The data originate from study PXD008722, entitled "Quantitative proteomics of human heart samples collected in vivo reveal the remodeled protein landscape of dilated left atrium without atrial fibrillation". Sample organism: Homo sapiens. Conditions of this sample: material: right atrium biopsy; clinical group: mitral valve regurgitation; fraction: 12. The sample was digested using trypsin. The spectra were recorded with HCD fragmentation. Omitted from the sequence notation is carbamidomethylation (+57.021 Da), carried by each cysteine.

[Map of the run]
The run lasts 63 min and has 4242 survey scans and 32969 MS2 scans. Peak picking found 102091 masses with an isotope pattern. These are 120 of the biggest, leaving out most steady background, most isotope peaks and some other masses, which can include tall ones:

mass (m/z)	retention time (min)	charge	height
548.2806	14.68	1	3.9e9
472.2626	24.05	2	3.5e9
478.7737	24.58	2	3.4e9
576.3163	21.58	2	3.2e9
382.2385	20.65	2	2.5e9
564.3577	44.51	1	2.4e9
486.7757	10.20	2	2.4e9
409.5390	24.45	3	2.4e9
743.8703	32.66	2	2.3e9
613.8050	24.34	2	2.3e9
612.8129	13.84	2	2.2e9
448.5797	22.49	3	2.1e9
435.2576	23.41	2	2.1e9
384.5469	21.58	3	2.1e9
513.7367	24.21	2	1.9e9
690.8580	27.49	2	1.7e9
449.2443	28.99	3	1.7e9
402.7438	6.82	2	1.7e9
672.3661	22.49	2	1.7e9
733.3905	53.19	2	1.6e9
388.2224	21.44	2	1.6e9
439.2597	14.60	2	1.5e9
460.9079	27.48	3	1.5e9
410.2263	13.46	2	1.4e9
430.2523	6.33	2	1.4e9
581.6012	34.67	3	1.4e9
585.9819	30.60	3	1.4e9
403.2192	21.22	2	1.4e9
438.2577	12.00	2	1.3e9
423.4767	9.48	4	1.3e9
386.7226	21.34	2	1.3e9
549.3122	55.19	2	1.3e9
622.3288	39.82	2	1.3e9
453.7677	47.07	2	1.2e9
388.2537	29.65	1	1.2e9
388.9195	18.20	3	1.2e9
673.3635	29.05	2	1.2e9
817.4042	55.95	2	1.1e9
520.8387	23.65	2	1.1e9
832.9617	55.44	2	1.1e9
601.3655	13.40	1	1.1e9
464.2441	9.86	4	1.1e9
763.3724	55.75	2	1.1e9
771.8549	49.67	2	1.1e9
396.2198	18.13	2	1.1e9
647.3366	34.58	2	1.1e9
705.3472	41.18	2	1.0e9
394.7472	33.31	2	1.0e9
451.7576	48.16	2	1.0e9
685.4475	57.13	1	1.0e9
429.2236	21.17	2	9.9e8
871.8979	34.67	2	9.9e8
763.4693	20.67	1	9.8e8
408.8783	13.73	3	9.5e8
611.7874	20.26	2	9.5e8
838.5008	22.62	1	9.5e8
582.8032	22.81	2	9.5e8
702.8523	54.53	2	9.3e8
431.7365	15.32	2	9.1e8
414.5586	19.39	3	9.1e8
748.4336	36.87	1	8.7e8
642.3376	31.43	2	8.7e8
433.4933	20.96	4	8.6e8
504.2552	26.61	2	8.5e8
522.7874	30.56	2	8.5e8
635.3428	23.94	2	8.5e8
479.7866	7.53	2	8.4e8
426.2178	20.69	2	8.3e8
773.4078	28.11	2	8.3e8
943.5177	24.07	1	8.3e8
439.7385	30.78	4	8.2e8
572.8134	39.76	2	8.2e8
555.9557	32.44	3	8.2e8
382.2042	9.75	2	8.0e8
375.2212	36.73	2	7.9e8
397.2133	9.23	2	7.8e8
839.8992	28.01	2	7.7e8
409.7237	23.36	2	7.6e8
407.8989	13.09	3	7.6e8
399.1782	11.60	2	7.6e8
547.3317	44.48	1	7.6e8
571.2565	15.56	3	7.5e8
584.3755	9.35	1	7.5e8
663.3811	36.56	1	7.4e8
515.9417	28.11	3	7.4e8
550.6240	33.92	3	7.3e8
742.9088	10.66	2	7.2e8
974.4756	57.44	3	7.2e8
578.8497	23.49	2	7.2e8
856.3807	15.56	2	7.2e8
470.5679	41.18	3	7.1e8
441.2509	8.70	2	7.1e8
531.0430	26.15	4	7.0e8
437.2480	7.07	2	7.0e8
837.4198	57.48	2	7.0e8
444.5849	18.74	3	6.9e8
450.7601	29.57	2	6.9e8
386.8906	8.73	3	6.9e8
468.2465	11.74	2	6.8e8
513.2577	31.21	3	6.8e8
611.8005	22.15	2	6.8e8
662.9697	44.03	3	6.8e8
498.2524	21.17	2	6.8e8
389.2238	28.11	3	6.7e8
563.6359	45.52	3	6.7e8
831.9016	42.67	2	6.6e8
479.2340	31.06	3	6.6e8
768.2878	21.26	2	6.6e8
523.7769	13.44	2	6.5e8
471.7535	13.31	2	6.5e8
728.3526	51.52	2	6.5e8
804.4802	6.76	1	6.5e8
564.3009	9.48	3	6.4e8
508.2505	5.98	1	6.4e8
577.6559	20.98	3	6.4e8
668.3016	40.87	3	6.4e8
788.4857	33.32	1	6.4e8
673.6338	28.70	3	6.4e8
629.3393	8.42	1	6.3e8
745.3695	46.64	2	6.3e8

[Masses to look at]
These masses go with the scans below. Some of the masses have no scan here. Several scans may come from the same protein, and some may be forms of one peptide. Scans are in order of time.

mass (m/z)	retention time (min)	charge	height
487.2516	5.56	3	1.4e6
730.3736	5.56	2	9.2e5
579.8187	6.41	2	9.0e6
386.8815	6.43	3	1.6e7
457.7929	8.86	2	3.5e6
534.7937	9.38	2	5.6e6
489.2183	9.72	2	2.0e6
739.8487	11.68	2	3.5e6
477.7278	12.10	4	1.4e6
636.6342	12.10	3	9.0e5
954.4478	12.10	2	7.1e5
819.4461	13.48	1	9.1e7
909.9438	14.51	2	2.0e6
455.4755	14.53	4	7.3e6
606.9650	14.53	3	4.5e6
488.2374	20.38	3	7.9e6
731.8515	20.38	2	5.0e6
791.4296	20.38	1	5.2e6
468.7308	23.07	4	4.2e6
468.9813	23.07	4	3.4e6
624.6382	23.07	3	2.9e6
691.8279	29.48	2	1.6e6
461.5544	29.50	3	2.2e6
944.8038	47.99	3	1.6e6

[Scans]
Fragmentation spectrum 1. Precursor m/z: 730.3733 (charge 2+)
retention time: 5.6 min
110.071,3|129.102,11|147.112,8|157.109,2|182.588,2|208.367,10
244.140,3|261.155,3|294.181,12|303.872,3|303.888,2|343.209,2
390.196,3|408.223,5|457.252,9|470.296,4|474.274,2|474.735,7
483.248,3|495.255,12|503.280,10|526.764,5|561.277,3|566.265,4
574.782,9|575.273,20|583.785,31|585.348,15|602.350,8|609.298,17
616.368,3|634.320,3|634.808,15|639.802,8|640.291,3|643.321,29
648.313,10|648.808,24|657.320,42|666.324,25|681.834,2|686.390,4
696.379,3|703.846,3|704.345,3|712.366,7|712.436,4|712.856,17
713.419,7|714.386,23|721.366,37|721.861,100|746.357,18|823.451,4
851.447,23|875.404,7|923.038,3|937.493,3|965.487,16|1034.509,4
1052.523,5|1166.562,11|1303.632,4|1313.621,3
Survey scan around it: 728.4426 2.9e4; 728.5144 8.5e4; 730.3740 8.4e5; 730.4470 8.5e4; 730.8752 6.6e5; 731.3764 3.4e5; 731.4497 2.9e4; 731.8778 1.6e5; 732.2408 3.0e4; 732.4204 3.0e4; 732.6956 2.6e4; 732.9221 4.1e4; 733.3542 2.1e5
Identified fragments: 110.071 (imm(H)), 129.102 (y1-H2O), 147.112 (y1), 244.140 (b2), 294.181 (y2), 343.209 (b3), 408.223 (y3), 457.252 (b4), 474.735 (b8-NH3^2), 483.248 (b8^2), 495.255 (y4), 526.764 (b9^2), 574.782 (b10-H2O^2), 575.273 (b10-NH3^2), 583.785 (b10^2), 585.348 (b5), 609.298 (y5), 643.321 (y11-H2O^2), 648.313 (b11-H2O^2), 648.808 (b11-NH3^2), 657.320 (b11^2), 686.390 (a6), 696.379 (b6-H2O), 714.386 (b6), 721.366 (precursor-H2O^2), 721.861 (precursor-NH3^2), 746.357 (y6), 823.451 (a7), 851.447 (b7), 875.404 (y7), 937.493 (a8), 965.487 (b8), 1034.509 (b9-H2O), 1052.523 (b9), 1166.562 (b10), 1303.632 (y11), 1313.621 (b11)
Best candidate: RSVNKEHNSNFK [0.99]
From: Beta-sarcoglycan (SGCB, Q16585)

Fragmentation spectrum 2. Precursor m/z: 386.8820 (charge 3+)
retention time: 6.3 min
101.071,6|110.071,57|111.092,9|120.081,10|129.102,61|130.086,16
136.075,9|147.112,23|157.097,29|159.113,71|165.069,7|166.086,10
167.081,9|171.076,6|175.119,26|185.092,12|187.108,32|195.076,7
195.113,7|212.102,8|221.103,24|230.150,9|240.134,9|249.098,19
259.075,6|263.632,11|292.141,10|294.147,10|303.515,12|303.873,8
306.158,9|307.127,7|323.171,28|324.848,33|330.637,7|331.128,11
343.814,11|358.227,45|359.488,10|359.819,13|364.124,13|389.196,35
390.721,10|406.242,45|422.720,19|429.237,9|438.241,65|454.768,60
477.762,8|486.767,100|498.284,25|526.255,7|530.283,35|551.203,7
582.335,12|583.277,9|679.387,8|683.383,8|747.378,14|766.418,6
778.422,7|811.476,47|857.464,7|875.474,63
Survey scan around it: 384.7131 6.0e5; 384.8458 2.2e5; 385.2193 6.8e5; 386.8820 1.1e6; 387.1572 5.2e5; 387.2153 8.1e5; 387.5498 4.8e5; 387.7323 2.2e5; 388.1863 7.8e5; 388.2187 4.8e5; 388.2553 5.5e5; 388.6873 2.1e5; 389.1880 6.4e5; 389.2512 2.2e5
Identified fragments: 129.102 (y1-H2O), 130.086 (y1-NH3), 147.112 (y1), 159.113 (a2), 187.108 (b2), 230.150 (y2-CH4SO), 294.147 (y2), 324.848 (y8^3), 406.242 (y7-CH4SO^2), 429.237 (y7-H2O^2), 438.241 (y7^2), 454.768 (y8-CH4SO^2), 477.762 (y8-H2O^2), 486.767 (y8^2), 498.284 (y9-CH4SO^2), 530.283 (y9^2), 582.335 (internal-PKRAE), 679.387 (internal-PPKRAE), 778.422 (y6), 811.476 (y7-CH4SO), 857.464 (y7-H2O), 875.474 (y7)
Best candidate: VSPPKRAEM[+15.9949]K [0.99]
From: NADH dehydrogenase [ubiquinone] iron-sulfur protein 2, mitochondrial (NDUFS2, O75306)

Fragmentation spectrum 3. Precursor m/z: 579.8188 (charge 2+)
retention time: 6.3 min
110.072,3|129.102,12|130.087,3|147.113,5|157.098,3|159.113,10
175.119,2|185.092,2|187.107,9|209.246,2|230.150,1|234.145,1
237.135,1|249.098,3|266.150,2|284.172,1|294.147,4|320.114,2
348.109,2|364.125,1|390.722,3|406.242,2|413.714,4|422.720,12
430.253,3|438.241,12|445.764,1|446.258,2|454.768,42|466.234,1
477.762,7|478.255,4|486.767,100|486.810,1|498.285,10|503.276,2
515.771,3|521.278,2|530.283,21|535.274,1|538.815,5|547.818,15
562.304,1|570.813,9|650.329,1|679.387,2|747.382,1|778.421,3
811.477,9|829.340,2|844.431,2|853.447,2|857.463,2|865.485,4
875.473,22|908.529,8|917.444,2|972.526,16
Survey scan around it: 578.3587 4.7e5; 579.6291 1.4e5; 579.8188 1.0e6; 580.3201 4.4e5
Same neutral mass as scan 2, in a different charge state and at about the same time. Recurring here: scan 2's b2, y1, y2, y6, y7, y7^2, y8^2 and y9^2.
Identified fragments: 129.102 (y1-H2O), 130.087 (y1-NH3), 147.113 (y1), 157.098 (internal-SP-CO), 159.113 (a2), 185.092 (internal-SP), 187.107 (b2), 230.150 (y2-CH4SO), 266.150 (b3-H2O), 294.147 (y2), 406.242 (y7-CH4SO^2), 438.241 (y7^2), 454.768 (y8-CH4SO^2), 477.762 (y8-H2O^2), 478.255 (y8-NH3^2), 486.767 (y8^2), 498.285 (y9-CH4SO^2), 521.278 (y9-H2O^2), 530.283 (y9^2), 547.818 (precursor-CH4SO^2), 570.813 (precursor-H2O^2), 650.329 (y5), 679.387 (internal-PPKRAE), 778.421 (y6), 811.477 (y7-CH4SO), 857.463 (y7-H2O), 865.485 (b8), 875.473 (y7), 908.529 (y8-CH4SO), 972.526 (y8)
Best candidate: VSPPKRAEM[+15.9949]K [0.99]
From: NADH dehydrogenase [ubiquinone] iron-sulfur protein 2, mitochondrial (NDUFS2, O75306)

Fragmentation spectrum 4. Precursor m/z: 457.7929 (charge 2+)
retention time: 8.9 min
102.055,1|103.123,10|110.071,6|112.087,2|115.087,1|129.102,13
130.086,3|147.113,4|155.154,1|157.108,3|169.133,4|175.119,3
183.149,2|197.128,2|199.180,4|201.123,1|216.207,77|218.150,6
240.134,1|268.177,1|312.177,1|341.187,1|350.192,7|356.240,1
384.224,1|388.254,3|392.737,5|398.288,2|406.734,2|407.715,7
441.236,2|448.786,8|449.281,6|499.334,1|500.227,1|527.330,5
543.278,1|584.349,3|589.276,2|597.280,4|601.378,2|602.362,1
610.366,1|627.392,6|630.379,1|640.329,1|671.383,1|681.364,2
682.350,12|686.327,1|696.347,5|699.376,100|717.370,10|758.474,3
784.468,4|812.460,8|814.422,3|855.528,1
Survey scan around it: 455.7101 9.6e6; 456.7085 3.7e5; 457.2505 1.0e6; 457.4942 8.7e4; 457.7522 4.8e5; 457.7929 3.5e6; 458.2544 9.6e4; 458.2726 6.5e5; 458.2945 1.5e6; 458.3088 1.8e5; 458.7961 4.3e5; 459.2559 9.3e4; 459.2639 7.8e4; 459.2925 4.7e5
Identified fragments: 102.055 (imm(E)), 112.087 (imm(R-NH3)), 129.102 (y1-H2O), 130.086 (y1-NH3), 147.113 (y1), 268.177 (b2-NH3), 388.254 (y3), 448.786 (precursor-H2O^2), 449.281 (precursor-NH3^2), 499.334 (a4), 527.330 (b4), 630.379 (y5), 758.474 (y6)
Best candidate: RKELLQK [0.50]
From: Protein WWC2 (WWC2, Q6AWC2), if the peptide is right

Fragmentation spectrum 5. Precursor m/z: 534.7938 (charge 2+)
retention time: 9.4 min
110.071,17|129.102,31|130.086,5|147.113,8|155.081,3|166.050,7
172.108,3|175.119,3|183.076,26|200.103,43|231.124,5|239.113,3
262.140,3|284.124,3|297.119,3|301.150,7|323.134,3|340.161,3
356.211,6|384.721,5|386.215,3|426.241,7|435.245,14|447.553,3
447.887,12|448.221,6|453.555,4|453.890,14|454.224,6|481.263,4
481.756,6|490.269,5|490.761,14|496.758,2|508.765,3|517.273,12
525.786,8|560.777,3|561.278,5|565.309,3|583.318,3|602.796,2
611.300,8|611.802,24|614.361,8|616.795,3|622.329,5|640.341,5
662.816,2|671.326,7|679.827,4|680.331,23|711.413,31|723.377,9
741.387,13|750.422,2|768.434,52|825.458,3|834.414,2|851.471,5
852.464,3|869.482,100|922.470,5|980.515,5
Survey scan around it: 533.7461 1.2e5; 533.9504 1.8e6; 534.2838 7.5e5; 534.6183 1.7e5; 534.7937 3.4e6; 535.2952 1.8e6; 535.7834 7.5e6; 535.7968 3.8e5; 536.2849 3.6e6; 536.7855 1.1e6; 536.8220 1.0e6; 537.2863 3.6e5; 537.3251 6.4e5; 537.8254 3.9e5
Identified fragments: 129.102 (y1-H2O), 130.086 (y1-NH3), 147.113 (y1), 155.081 (internal-GP), 172.108 (a2), 183.076 (b2-NH3), 200.103 (b2), 262.140 (y2), 284.124 (b3-NH3), 301.150 (b3), 340.161 (b4-H2O), 356.211 (y6^2), 384.721 (y7^2), 426.241 (y8-H2O^2), 435.245 (y8^2), 490.269 (y9-H2O^2), 490.761 (y9-NH3^2), 525.786 (precursor-H2O^2), 565.309 (internal-PPRVD), 614.361 (y5), 711.413 (y6), 750.422 (y7-H2O), 768.434 (y7), 851.471 (y8-H2O), 869.482 (y8), 922.470 (b9), 980.515 (y9-NH3)
Best candidate: AQTGPPRVDK [0.99]
From: 5-oxoprolinase (OPLAH, O14841)

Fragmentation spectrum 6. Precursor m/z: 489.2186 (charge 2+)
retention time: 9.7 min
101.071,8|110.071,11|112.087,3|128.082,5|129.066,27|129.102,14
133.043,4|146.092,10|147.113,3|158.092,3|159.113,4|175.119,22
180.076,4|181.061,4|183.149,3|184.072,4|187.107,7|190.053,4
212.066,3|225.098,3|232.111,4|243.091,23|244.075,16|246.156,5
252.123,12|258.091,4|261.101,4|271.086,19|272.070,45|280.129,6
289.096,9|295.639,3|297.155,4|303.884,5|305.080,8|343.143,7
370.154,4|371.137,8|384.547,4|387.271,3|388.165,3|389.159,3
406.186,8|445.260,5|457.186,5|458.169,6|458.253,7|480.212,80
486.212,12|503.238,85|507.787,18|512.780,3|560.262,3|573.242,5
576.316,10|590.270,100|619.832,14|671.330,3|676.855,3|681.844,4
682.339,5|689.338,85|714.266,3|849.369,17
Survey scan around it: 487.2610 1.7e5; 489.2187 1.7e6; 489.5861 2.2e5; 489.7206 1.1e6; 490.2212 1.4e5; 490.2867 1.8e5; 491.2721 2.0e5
Identified fragments: 101.071 (a1), 112.087 (imm(R-NH3)), 133.043 (imm(C(cam))), 158.092 (y1-NH3), 159.113 (internal-VS-CO), 175.119 (y1), 187.107 (internal-VS), 246.156 (y2), 252.123 (y4^2), 258.091 (internal-PC), 261.101 (a2), 271.086 (b2-H2O), 272.070 (b2-NH3), 289.096 (b2), 295.639 (y5^2), 370.154 (b3-H2O), 371.137 (b3-NH3), 388.165 (b3), 389.159 (y3-NH3), 406.186 (y3), 457.186 (b4-H2O), 458.169 (b4-NH3), 480.212 (precursor-H2O^2), 486.212 (y4-NH3), 503.238 (y4), 573.242 (y5-NH3), 590.270 (y5), 671.330 (y6-H2O), 689.338 (y6), 714.266 (b6-H2O), 849.369 (y7)
Best candidate: QCVSPCAR [0.99]
From: von Willebrand factor (VWF, P04275)

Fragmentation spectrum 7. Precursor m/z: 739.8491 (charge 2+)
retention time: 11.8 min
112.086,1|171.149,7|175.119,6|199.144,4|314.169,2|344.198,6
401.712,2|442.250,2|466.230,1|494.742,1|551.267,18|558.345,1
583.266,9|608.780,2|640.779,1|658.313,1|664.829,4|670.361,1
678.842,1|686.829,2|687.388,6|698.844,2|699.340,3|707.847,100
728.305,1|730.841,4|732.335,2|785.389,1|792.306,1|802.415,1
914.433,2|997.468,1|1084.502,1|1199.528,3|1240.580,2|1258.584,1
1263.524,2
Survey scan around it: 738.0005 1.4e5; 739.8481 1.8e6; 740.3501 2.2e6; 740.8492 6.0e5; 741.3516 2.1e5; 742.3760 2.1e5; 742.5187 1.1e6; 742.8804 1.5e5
Identified fragments: 112.086 (imm(R-NH3)), 171.149 (a2), 175.119 (y1), 199.144 (b2), 314.169 (b3), 401.712 (y6^2), 442.250 (y3-NH3), 466.230 (y7^2), 551.267 (y9-CH4SO^2), 558.345 (y4), 583.266 (y9^2), 608.780 (y10-CH4SO^2), 640.779 (y10^2), 670.361 (y5-NH3), 687.388 (y5), 707.847 (precursor-CH4SO^2), 728.305 (b7-CH4SO), 730.841 (precursor-H2O^2), 785.389 (y6-NH3), 792.306 (b7), 802.415 (y6), 914.433 (y7-NH3), 1240.580 (b11-CH4SO), 1263.524 (y10-NH3)
Best candidate: VVDSM[+15.9949]EDEVQRR [0.99]
From: Phenylalanine--tRNA ligase alpha subunit (FARSA, Q9Y285)

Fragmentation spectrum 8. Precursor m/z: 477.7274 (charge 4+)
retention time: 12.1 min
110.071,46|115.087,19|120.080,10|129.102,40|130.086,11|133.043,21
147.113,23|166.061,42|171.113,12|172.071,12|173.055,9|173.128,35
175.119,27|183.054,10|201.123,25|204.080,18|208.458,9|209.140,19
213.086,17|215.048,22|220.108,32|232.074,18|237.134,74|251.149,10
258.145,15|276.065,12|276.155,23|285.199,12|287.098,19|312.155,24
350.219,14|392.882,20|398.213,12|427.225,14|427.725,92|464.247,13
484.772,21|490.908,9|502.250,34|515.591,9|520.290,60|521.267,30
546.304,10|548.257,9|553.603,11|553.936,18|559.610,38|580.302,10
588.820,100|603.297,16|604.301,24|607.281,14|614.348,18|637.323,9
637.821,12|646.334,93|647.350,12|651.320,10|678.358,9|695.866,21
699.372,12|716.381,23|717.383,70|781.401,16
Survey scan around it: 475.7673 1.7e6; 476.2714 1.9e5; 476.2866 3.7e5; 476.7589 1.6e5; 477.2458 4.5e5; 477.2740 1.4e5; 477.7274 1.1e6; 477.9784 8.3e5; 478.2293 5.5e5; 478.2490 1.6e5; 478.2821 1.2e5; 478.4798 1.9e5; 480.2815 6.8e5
Identified fragments: 110.071 (imm(H)), 133.043 (imm(C(cam))), 175.119 (y1), 204.080 (a2), 232.074 (b2), 287.098 (internal-DGN), 392.882 (y10^3), 464.247 (y12^3), 484.772 (y8^2), 520.290 (y9^2), 521.267 (y14^3), 546.304 (y4), 559.610 (y15^3), 580.302 (y10-NH3^2), 588.820 (y10^2), 637.323 (y11-H2O^2), 637.821 (y11-NH3^2), 646.334 (y11^2), 695.866 (y12^2), 781.401 (y14^2)
Best candidate: ACDGNVDHAATHITNRR [0.99]
From: NEDD8 ultimate buster 1 (NUB1, Q9Y5A7)

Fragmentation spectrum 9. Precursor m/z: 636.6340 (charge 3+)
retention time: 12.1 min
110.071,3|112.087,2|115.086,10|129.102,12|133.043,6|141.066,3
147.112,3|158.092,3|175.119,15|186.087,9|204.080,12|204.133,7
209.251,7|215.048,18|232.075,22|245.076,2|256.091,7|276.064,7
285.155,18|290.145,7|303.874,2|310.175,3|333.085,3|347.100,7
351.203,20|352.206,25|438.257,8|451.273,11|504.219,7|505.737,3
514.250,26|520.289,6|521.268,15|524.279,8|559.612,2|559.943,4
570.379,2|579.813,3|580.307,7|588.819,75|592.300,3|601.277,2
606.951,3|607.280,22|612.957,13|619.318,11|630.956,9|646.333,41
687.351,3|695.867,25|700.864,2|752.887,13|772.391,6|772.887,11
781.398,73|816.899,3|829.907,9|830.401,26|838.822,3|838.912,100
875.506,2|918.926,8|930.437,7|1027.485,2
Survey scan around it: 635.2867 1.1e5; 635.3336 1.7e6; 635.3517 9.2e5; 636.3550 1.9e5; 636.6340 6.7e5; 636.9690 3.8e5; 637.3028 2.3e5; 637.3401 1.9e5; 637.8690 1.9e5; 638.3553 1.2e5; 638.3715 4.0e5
The same neutral mass as scan 8, in a different charge state and at about the same time. The peaks in common include that scan's y1, y9^2, y10^2, y11^2, y12^2, y14^2, y14^3 and y15^3.
Identified fragments: 110.071 (imm(H)), 112.087 (imm(R-NH3)), 133.043 (imm(C(cam))), 158.092 (y1-NH3), 175.119 (y1), 204.080 (a2), 232.075 (b2), 276.064 (internal-CD), 333.085 (internal-CDG), 347.100 (b3), 520.289 (y9^2), 521.268 (y14^3), 559.612 (y15^3), 559.943 (y15^3 M+1), 579.813 (y10-H2O^2), 580.307 (y10-NH3^2), 588.819 (y10^2), 612.957 (y16^3), 630.956 (precursor-NH3^3), 646.333 (y11^2), 687.351 (y12-NH3^2), 695.867 (y12^2), 752.887 (y13^2), 772.391 (y14-H2O^2), 772.887 (y14-NH3^2), 781.398 (y14^2), 829.907 (y15-H2O^2), 830.401 (y15-NH3^2), 838.912 (y15^2), 918.926 (y16^2)
Best candidate: ACDGNVDHAATHITNRR [0.99]
From: NEDD8 ultimate buster 1 (NUB1, Q9Y5A7)

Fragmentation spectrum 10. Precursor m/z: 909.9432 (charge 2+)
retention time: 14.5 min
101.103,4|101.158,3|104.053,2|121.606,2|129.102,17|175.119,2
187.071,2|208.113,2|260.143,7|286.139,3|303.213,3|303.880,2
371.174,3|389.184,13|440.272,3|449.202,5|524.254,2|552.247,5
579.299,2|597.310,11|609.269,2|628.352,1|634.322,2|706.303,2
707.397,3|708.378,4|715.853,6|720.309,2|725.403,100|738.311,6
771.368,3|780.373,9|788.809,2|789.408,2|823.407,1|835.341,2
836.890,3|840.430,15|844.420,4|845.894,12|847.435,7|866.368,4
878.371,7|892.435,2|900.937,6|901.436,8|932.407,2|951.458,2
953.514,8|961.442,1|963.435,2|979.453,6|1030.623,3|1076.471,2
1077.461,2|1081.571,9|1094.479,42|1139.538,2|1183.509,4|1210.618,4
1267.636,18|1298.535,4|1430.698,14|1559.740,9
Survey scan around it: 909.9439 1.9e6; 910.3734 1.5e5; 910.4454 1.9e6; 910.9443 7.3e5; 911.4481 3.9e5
Identified fragments: 104.053 (imm(M)), 129.102 (y1-H2O), 187.071 (internal-GE), 260.143 (b2), 286.139 (internal-PST), 303.213 (y2), 371.174 (b3-H2O), 389.184 (b3), 440.272 (y3), 524.254 (a4), 552.247 (b4), 579.299 (internal-PSTHR), 609.269 (b5), 628.352 (y5), 634.322 (y11^2), 707.397 (y6-H2O), 708.378 (y6-NH3), 715.853 (y12^2), 725.403 (y6), 738.311 (b6), 771.368 (y13-H2O^2), 780.373 (y13^2), 823.407 (y7-NH3), 836.890 (b14^2), 840.430 (y7), 844.420 (y14^2), 866.368 (b7), 900.937 (precursor-H2O^2), 901.436 (precursor-NH3^2), 951.458 (a8), 953.514 (y8), 961.442 (b8-H2O), 979.453 (b8), 1076.471 (b9-H2O), 1077.461 (b9-NH3), 1081.571 (y9), 1094.479 (b9), 1210.618 (y10), 1267.636 (y11), 1430.698 (y12), 1559.740 (y13)
Best candidate: MKEYGEQIDPSTHRK [0.99]
From: Protein canopy homolog 2 (CNPY2, Q9Y2B0)

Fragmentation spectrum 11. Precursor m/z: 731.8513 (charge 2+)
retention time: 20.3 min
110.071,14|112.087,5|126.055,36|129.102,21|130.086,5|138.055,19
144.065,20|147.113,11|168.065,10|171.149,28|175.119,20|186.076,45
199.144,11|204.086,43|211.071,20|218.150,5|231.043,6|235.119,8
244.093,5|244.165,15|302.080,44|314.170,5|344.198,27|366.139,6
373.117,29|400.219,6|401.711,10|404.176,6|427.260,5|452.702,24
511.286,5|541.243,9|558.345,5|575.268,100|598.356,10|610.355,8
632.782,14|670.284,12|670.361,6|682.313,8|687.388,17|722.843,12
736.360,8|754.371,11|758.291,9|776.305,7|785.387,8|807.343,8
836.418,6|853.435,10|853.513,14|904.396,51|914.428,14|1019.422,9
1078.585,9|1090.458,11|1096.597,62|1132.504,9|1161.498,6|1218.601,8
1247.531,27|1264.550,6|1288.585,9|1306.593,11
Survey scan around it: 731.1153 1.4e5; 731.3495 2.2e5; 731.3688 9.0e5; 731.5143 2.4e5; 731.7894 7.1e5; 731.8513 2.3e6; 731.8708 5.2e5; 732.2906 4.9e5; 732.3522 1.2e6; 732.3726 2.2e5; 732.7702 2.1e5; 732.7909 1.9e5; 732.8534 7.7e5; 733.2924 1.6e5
Against scan 7, this peptide measures about 16.00 Da lighter. The peaks in common include that scan's b2, b3, y1, y4, y5 and y6^2. Moved by the same mass, divided by the ion's charge: that scan's b7 to 776.305, y9^2 to 575.268, y10^2 to 632.782.
Identified fragments: 112.087 (imm(R-NH3)), 171.149 (a2), 175.119 (y1), 199.144 (b2), 314.170 (b3), 401.711 (y6^2), 558.345 (y4), 575.268 (y9^2), 632.782 (y10^2), 670.361 (y5-NH3), 682.313 (y11^2), 687.388 (y5), 722.843 (precursor-H2O^2), 776.305 (b7), 785.387 (y6-NH3), 914.428 (y7-NH3), 1247.531 (y10-NH3), 1264.550 (y10), 1288.585 (b11)
Best candidate: VVDSMEDEVQRR [0.99]
From: Phenylalanine--tRNA ligase alpha subunit (FARSA, Q9Y285)

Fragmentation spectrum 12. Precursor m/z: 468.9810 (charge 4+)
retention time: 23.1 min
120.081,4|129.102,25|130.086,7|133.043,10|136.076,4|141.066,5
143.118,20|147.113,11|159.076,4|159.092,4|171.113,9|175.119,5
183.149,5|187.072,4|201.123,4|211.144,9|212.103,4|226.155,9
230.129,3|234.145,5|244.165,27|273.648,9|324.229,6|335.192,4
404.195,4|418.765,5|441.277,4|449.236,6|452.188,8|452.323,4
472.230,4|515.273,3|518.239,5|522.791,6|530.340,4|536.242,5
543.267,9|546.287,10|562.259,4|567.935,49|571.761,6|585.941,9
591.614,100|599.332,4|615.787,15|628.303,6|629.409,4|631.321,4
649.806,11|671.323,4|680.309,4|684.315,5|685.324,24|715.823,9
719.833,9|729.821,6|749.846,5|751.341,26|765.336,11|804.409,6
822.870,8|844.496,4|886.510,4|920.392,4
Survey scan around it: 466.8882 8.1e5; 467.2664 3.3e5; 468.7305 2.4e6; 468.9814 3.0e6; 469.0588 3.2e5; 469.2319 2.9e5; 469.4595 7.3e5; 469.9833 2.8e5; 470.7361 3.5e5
Identified fragments: 129.102 (y1-H2O), 130.086 (y1-NH3), 133.043 (imm(C(cam))), 143.118 (a2), 147.113 (y1), 159.092 (imm(W)), 171.113 (b2), 226.155 (y2-H2O), 244.165 (y2), 404.195 (y3), 452.188 (y7-NH3^2), 472.230 (internal-WRE), 518.239 (y4), 543.267 (internal-AWRE), 567.935 (y13^3), 591.614 (y14^3), 615.787 (y10^2), 631.321 (y5), 680.309 (y11^2), 749.846 (y12-NH3^2), 920.392 (y7)
Best candidate: VAWREPGRCELNCPK at M+1 [0.99]
From: von Willebrand factor (VWF, P04275)

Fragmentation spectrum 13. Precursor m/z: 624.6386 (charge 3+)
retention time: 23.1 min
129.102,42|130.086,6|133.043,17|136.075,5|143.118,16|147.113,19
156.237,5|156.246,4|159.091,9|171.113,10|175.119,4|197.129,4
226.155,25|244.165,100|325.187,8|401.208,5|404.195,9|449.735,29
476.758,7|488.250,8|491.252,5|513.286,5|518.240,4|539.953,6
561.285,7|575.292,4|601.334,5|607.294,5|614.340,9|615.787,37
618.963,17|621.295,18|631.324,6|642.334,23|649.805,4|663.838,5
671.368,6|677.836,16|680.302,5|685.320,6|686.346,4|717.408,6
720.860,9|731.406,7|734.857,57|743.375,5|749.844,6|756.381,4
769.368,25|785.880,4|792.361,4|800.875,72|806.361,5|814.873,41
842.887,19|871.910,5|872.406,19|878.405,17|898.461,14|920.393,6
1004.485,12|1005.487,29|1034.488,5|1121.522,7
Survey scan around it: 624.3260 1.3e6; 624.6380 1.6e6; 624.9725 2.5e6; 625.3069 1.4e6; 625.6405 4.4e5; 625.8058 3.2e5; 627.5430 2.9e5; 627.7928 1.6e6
Identified fragments: 129.102 (y1-H2O), 130.086 (y1-NH3), 133.043 (imm(C(cam))), 143.118 (a2), 147.113 (y1), 159.091 (imm(W)), 171.113 (b2), 226.155 (y2-H2O), 244.165 (y2), 404.195 (y3), 476.758 (b8^2), 518.240 (y4), 614.340 (a5), 615.787 (y10^2), 618.963 (precursor-NH3^3), 621.295 (b10^2), 631.324 (y5), 642.334 (b5), 677.836 (b11^2), 734.857 (b12^2), 749.844 (y12-NH3^2), 806.361 (b13-NH3^2), 814.873 (b13^2), 842.887 (y13-NH3^2), 878.405 (y14-NH3^2), 920.393 (y7)
Best candidate: VAWREPGRCELNCPK [0.99]
From: von Willebrand factor (VWF, P04275)

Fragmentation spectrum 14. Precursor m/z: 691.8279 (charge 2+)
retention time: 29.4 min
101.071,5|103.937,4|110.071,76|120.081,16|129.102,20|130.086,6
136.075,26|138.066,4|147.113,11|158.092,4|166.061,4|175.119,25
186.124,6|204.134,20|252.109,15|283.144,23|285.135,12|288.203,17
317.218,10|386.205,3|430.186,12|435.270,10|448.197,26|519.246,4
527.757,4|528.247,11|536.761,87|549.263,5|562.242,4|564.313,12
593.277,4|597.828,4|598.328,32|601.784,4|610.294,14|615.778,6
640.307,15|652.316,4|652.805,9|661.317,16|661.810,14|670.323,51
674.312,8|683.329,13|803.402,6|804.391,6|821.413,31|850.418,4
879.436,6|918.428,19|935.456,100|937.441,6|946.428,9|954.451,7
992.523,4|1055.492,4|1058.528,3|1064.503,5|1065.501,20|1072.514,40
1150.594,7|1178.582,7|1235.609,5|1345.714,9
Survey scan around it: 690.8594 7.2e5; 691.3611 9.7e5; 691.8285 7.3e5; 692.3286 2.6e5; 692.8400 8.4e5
Identified fragments: 101.071 (imm(Q)), 110.071 (imm(H)), 120.081 (imm(F)), 136.075 (imm(Y)), 158.092 (y1-NH3), 175.119 (y1), 252.109 (internal-HN), 283.144 (a2), 285.135 (internal-FH), 288.203 (y2), 430.186 (b3-H2O), 435.270 (y3), 448.197 (b3), 519.246 (internal-EEFL), 527.757 (y8-H2O^2), 528.247 (y8-NH3^2), 536.761 (y8^2), 562.242 (b4), 564.313 (y4), 601.784 (y9-NH3^2), 610.294 (y9^2), 803.402 (y6-H2O), 804.391 (y6-NH3), 821.413 (y6), 918.428 (y7-NH3), 935.456 (y7), 1055.492 (y8-NH3), 1072.514 (y8)
Best candidate: YFHNQEEFLR [0.99]
From: HLA class II histocompatibility antigen, DR beta 3 chain (HLA-DRB3, P79483)

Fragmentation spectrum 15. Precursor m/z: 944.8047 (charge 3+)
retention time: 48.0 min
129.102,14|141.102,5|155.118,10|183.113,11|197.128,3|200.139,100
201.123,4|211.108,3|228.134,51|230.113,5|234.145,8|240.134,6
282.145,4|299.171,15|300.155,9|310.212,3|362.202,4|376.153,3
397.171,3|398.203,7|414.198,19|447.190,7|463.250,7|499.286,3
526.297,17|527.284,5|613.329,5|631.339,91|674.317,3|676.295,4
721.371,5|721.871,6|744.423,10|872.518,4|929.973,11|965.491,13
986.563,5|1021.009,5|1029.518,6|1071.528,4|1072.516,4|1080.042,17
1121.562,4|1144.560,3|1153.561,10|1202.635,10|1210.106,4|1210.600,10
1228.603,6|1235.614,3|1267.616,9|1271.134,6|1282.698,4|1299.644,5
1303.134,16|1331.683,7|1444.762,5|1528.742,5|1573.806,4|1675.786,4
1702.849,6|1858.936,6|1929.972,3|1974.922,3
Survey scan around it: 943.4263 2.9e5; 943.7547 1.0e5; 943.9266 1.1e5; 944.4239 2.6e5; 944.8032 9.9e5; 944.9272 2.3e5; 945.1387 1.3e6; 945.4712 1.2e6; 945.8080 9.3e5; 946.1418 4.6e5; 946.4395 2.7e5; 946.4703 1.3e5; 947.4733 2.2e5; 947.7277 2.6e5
Identified fragments: 200.139 (a2), 211.108 (b2-NH3), 228.134 (b2), 230.113 (internal-TQ), 234.145 (y2), 282.145 (b3-NH3), 299.171 (b3), 300.155 (internal-IAD), 362.202 (y3), 376.153 (internal-DLM[+15.9949]), 397.171 (b4-NH3), 398.203 (internal-PATQ), 414.198 (b4), 447.190 (internal-ADLM[+15.9949]), 463.250 (y4), 499.286 (a5), 526.297 (internal-PATQK), 527.284 (b5), 613.329 (y6-H2O), 631.339 (y6), 674.317 (b6), 744.423 (y7), 872.518 (y8), 929.973 (y17^2), 965.491 (y18^2), 986.563 (y9), 1021.009 (y19-NH3^2), 1029.518 (y19^2), 1071.528 (y20-NH3^2), 1080.042 (y20^2), 1121.562 (y21-CH4SO^2), 1144.560 (y21-H2O^2), 1153.561 (y21^2), 1202.635 (y11), 1210.106 (y22^2), 1210.600 (y22^2 M+1), 1235.614 (y23-CH4SO^2), 1267.616 (y23^2), 1271.134 (y24-CH4SO^2), 1303.134 (y24^2), 1331.683 (y12), 1444.762 (y13), 1573.806 (y14), 1702.849 (y15), 1858.936 (y17), 1929.972 (y18)
Best candidate: NIADLM[+15.9949]TQAGVEELESENKIPATQKS [0.99]
From: Heat shock factor-binding protein 1 (HSBP1, O75506)

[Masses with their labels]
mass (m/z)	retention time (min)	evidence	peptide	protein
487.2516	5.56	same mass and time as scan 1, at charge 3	RSVNKEHNSNFK	SGCB
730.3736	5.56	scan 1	RSVNKEHNSNFK	SGCB
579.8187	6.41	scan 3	VSPPKRAEM[+15.9949]K	NDUFS2
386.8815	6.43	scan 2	VSPPKRAEM[+15.9949]K	NDUFS2
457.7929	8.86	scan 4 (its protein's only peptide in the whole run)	RKELLQK (only a guess)	WWC2, if the peptide is right (rests on one peptide)
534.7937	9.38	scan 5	AQTGPPRVDK	OPLAH
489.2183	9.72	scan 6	QCVSPCAR	VWF
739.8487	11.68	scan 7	VVDSM[+15.9949]EDEVQRR	FARSA
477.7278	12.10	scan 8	ACDGNVDHAATHITNRR	NUB1
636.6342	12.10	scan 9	ACDGNVDHAATHITNRR	NUB1
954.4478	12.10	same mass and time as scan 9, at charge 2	ACDGNVDHAATHITNRR	NUB1
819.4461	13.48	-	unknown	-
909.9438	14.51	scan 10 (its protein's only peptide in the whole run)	MKEYGEQIDPSTHRK	CNPY2 (rests on one peptide)
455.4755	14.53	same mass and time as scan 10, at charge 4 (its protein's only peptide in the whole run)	MKEYGEQIDPSTHRK	CNPY2 (rests on one peptide)
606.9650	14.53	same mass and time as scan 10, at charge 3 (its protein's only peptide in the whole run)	MKEYGEQIDPSTHRK	CNPY2 (rests on one peptide)
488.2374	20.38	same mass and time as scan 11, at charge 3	VVDSMEDEVQRR	FARSA
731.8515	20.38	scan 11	VVDSMEDEVQRR	FARSA
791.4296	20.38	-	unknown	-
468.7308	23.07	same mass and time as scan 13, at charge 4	VAWREPGRCELNCPK	VWF
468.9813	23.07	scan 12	VAWREPGRCELNCPK at M+1	VWF
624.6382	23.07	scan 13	VAWREPGRCELNCPK	VWF
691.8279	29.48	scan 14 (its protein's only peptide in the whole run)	YFHNQEEFLR	HLA-DRB3 (rests on one peptide)
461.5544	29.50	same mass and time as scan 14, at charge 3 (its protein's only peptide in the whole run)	YFHNQEEFLR	HLA-DRB3 (rests on one peptide)
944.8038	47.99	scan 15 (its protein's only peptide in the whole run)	NIADLM[+15.9949]TQAGVEELESENKIPATQKS	HSBP1 (rests on one peptide)

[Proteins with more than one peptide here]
- Scans 6, 12 and 13: 2 peptides of von Willebrand factor (VWF, P04275). These scans cover residues 303-310 and 640-654 of its 2813 residues.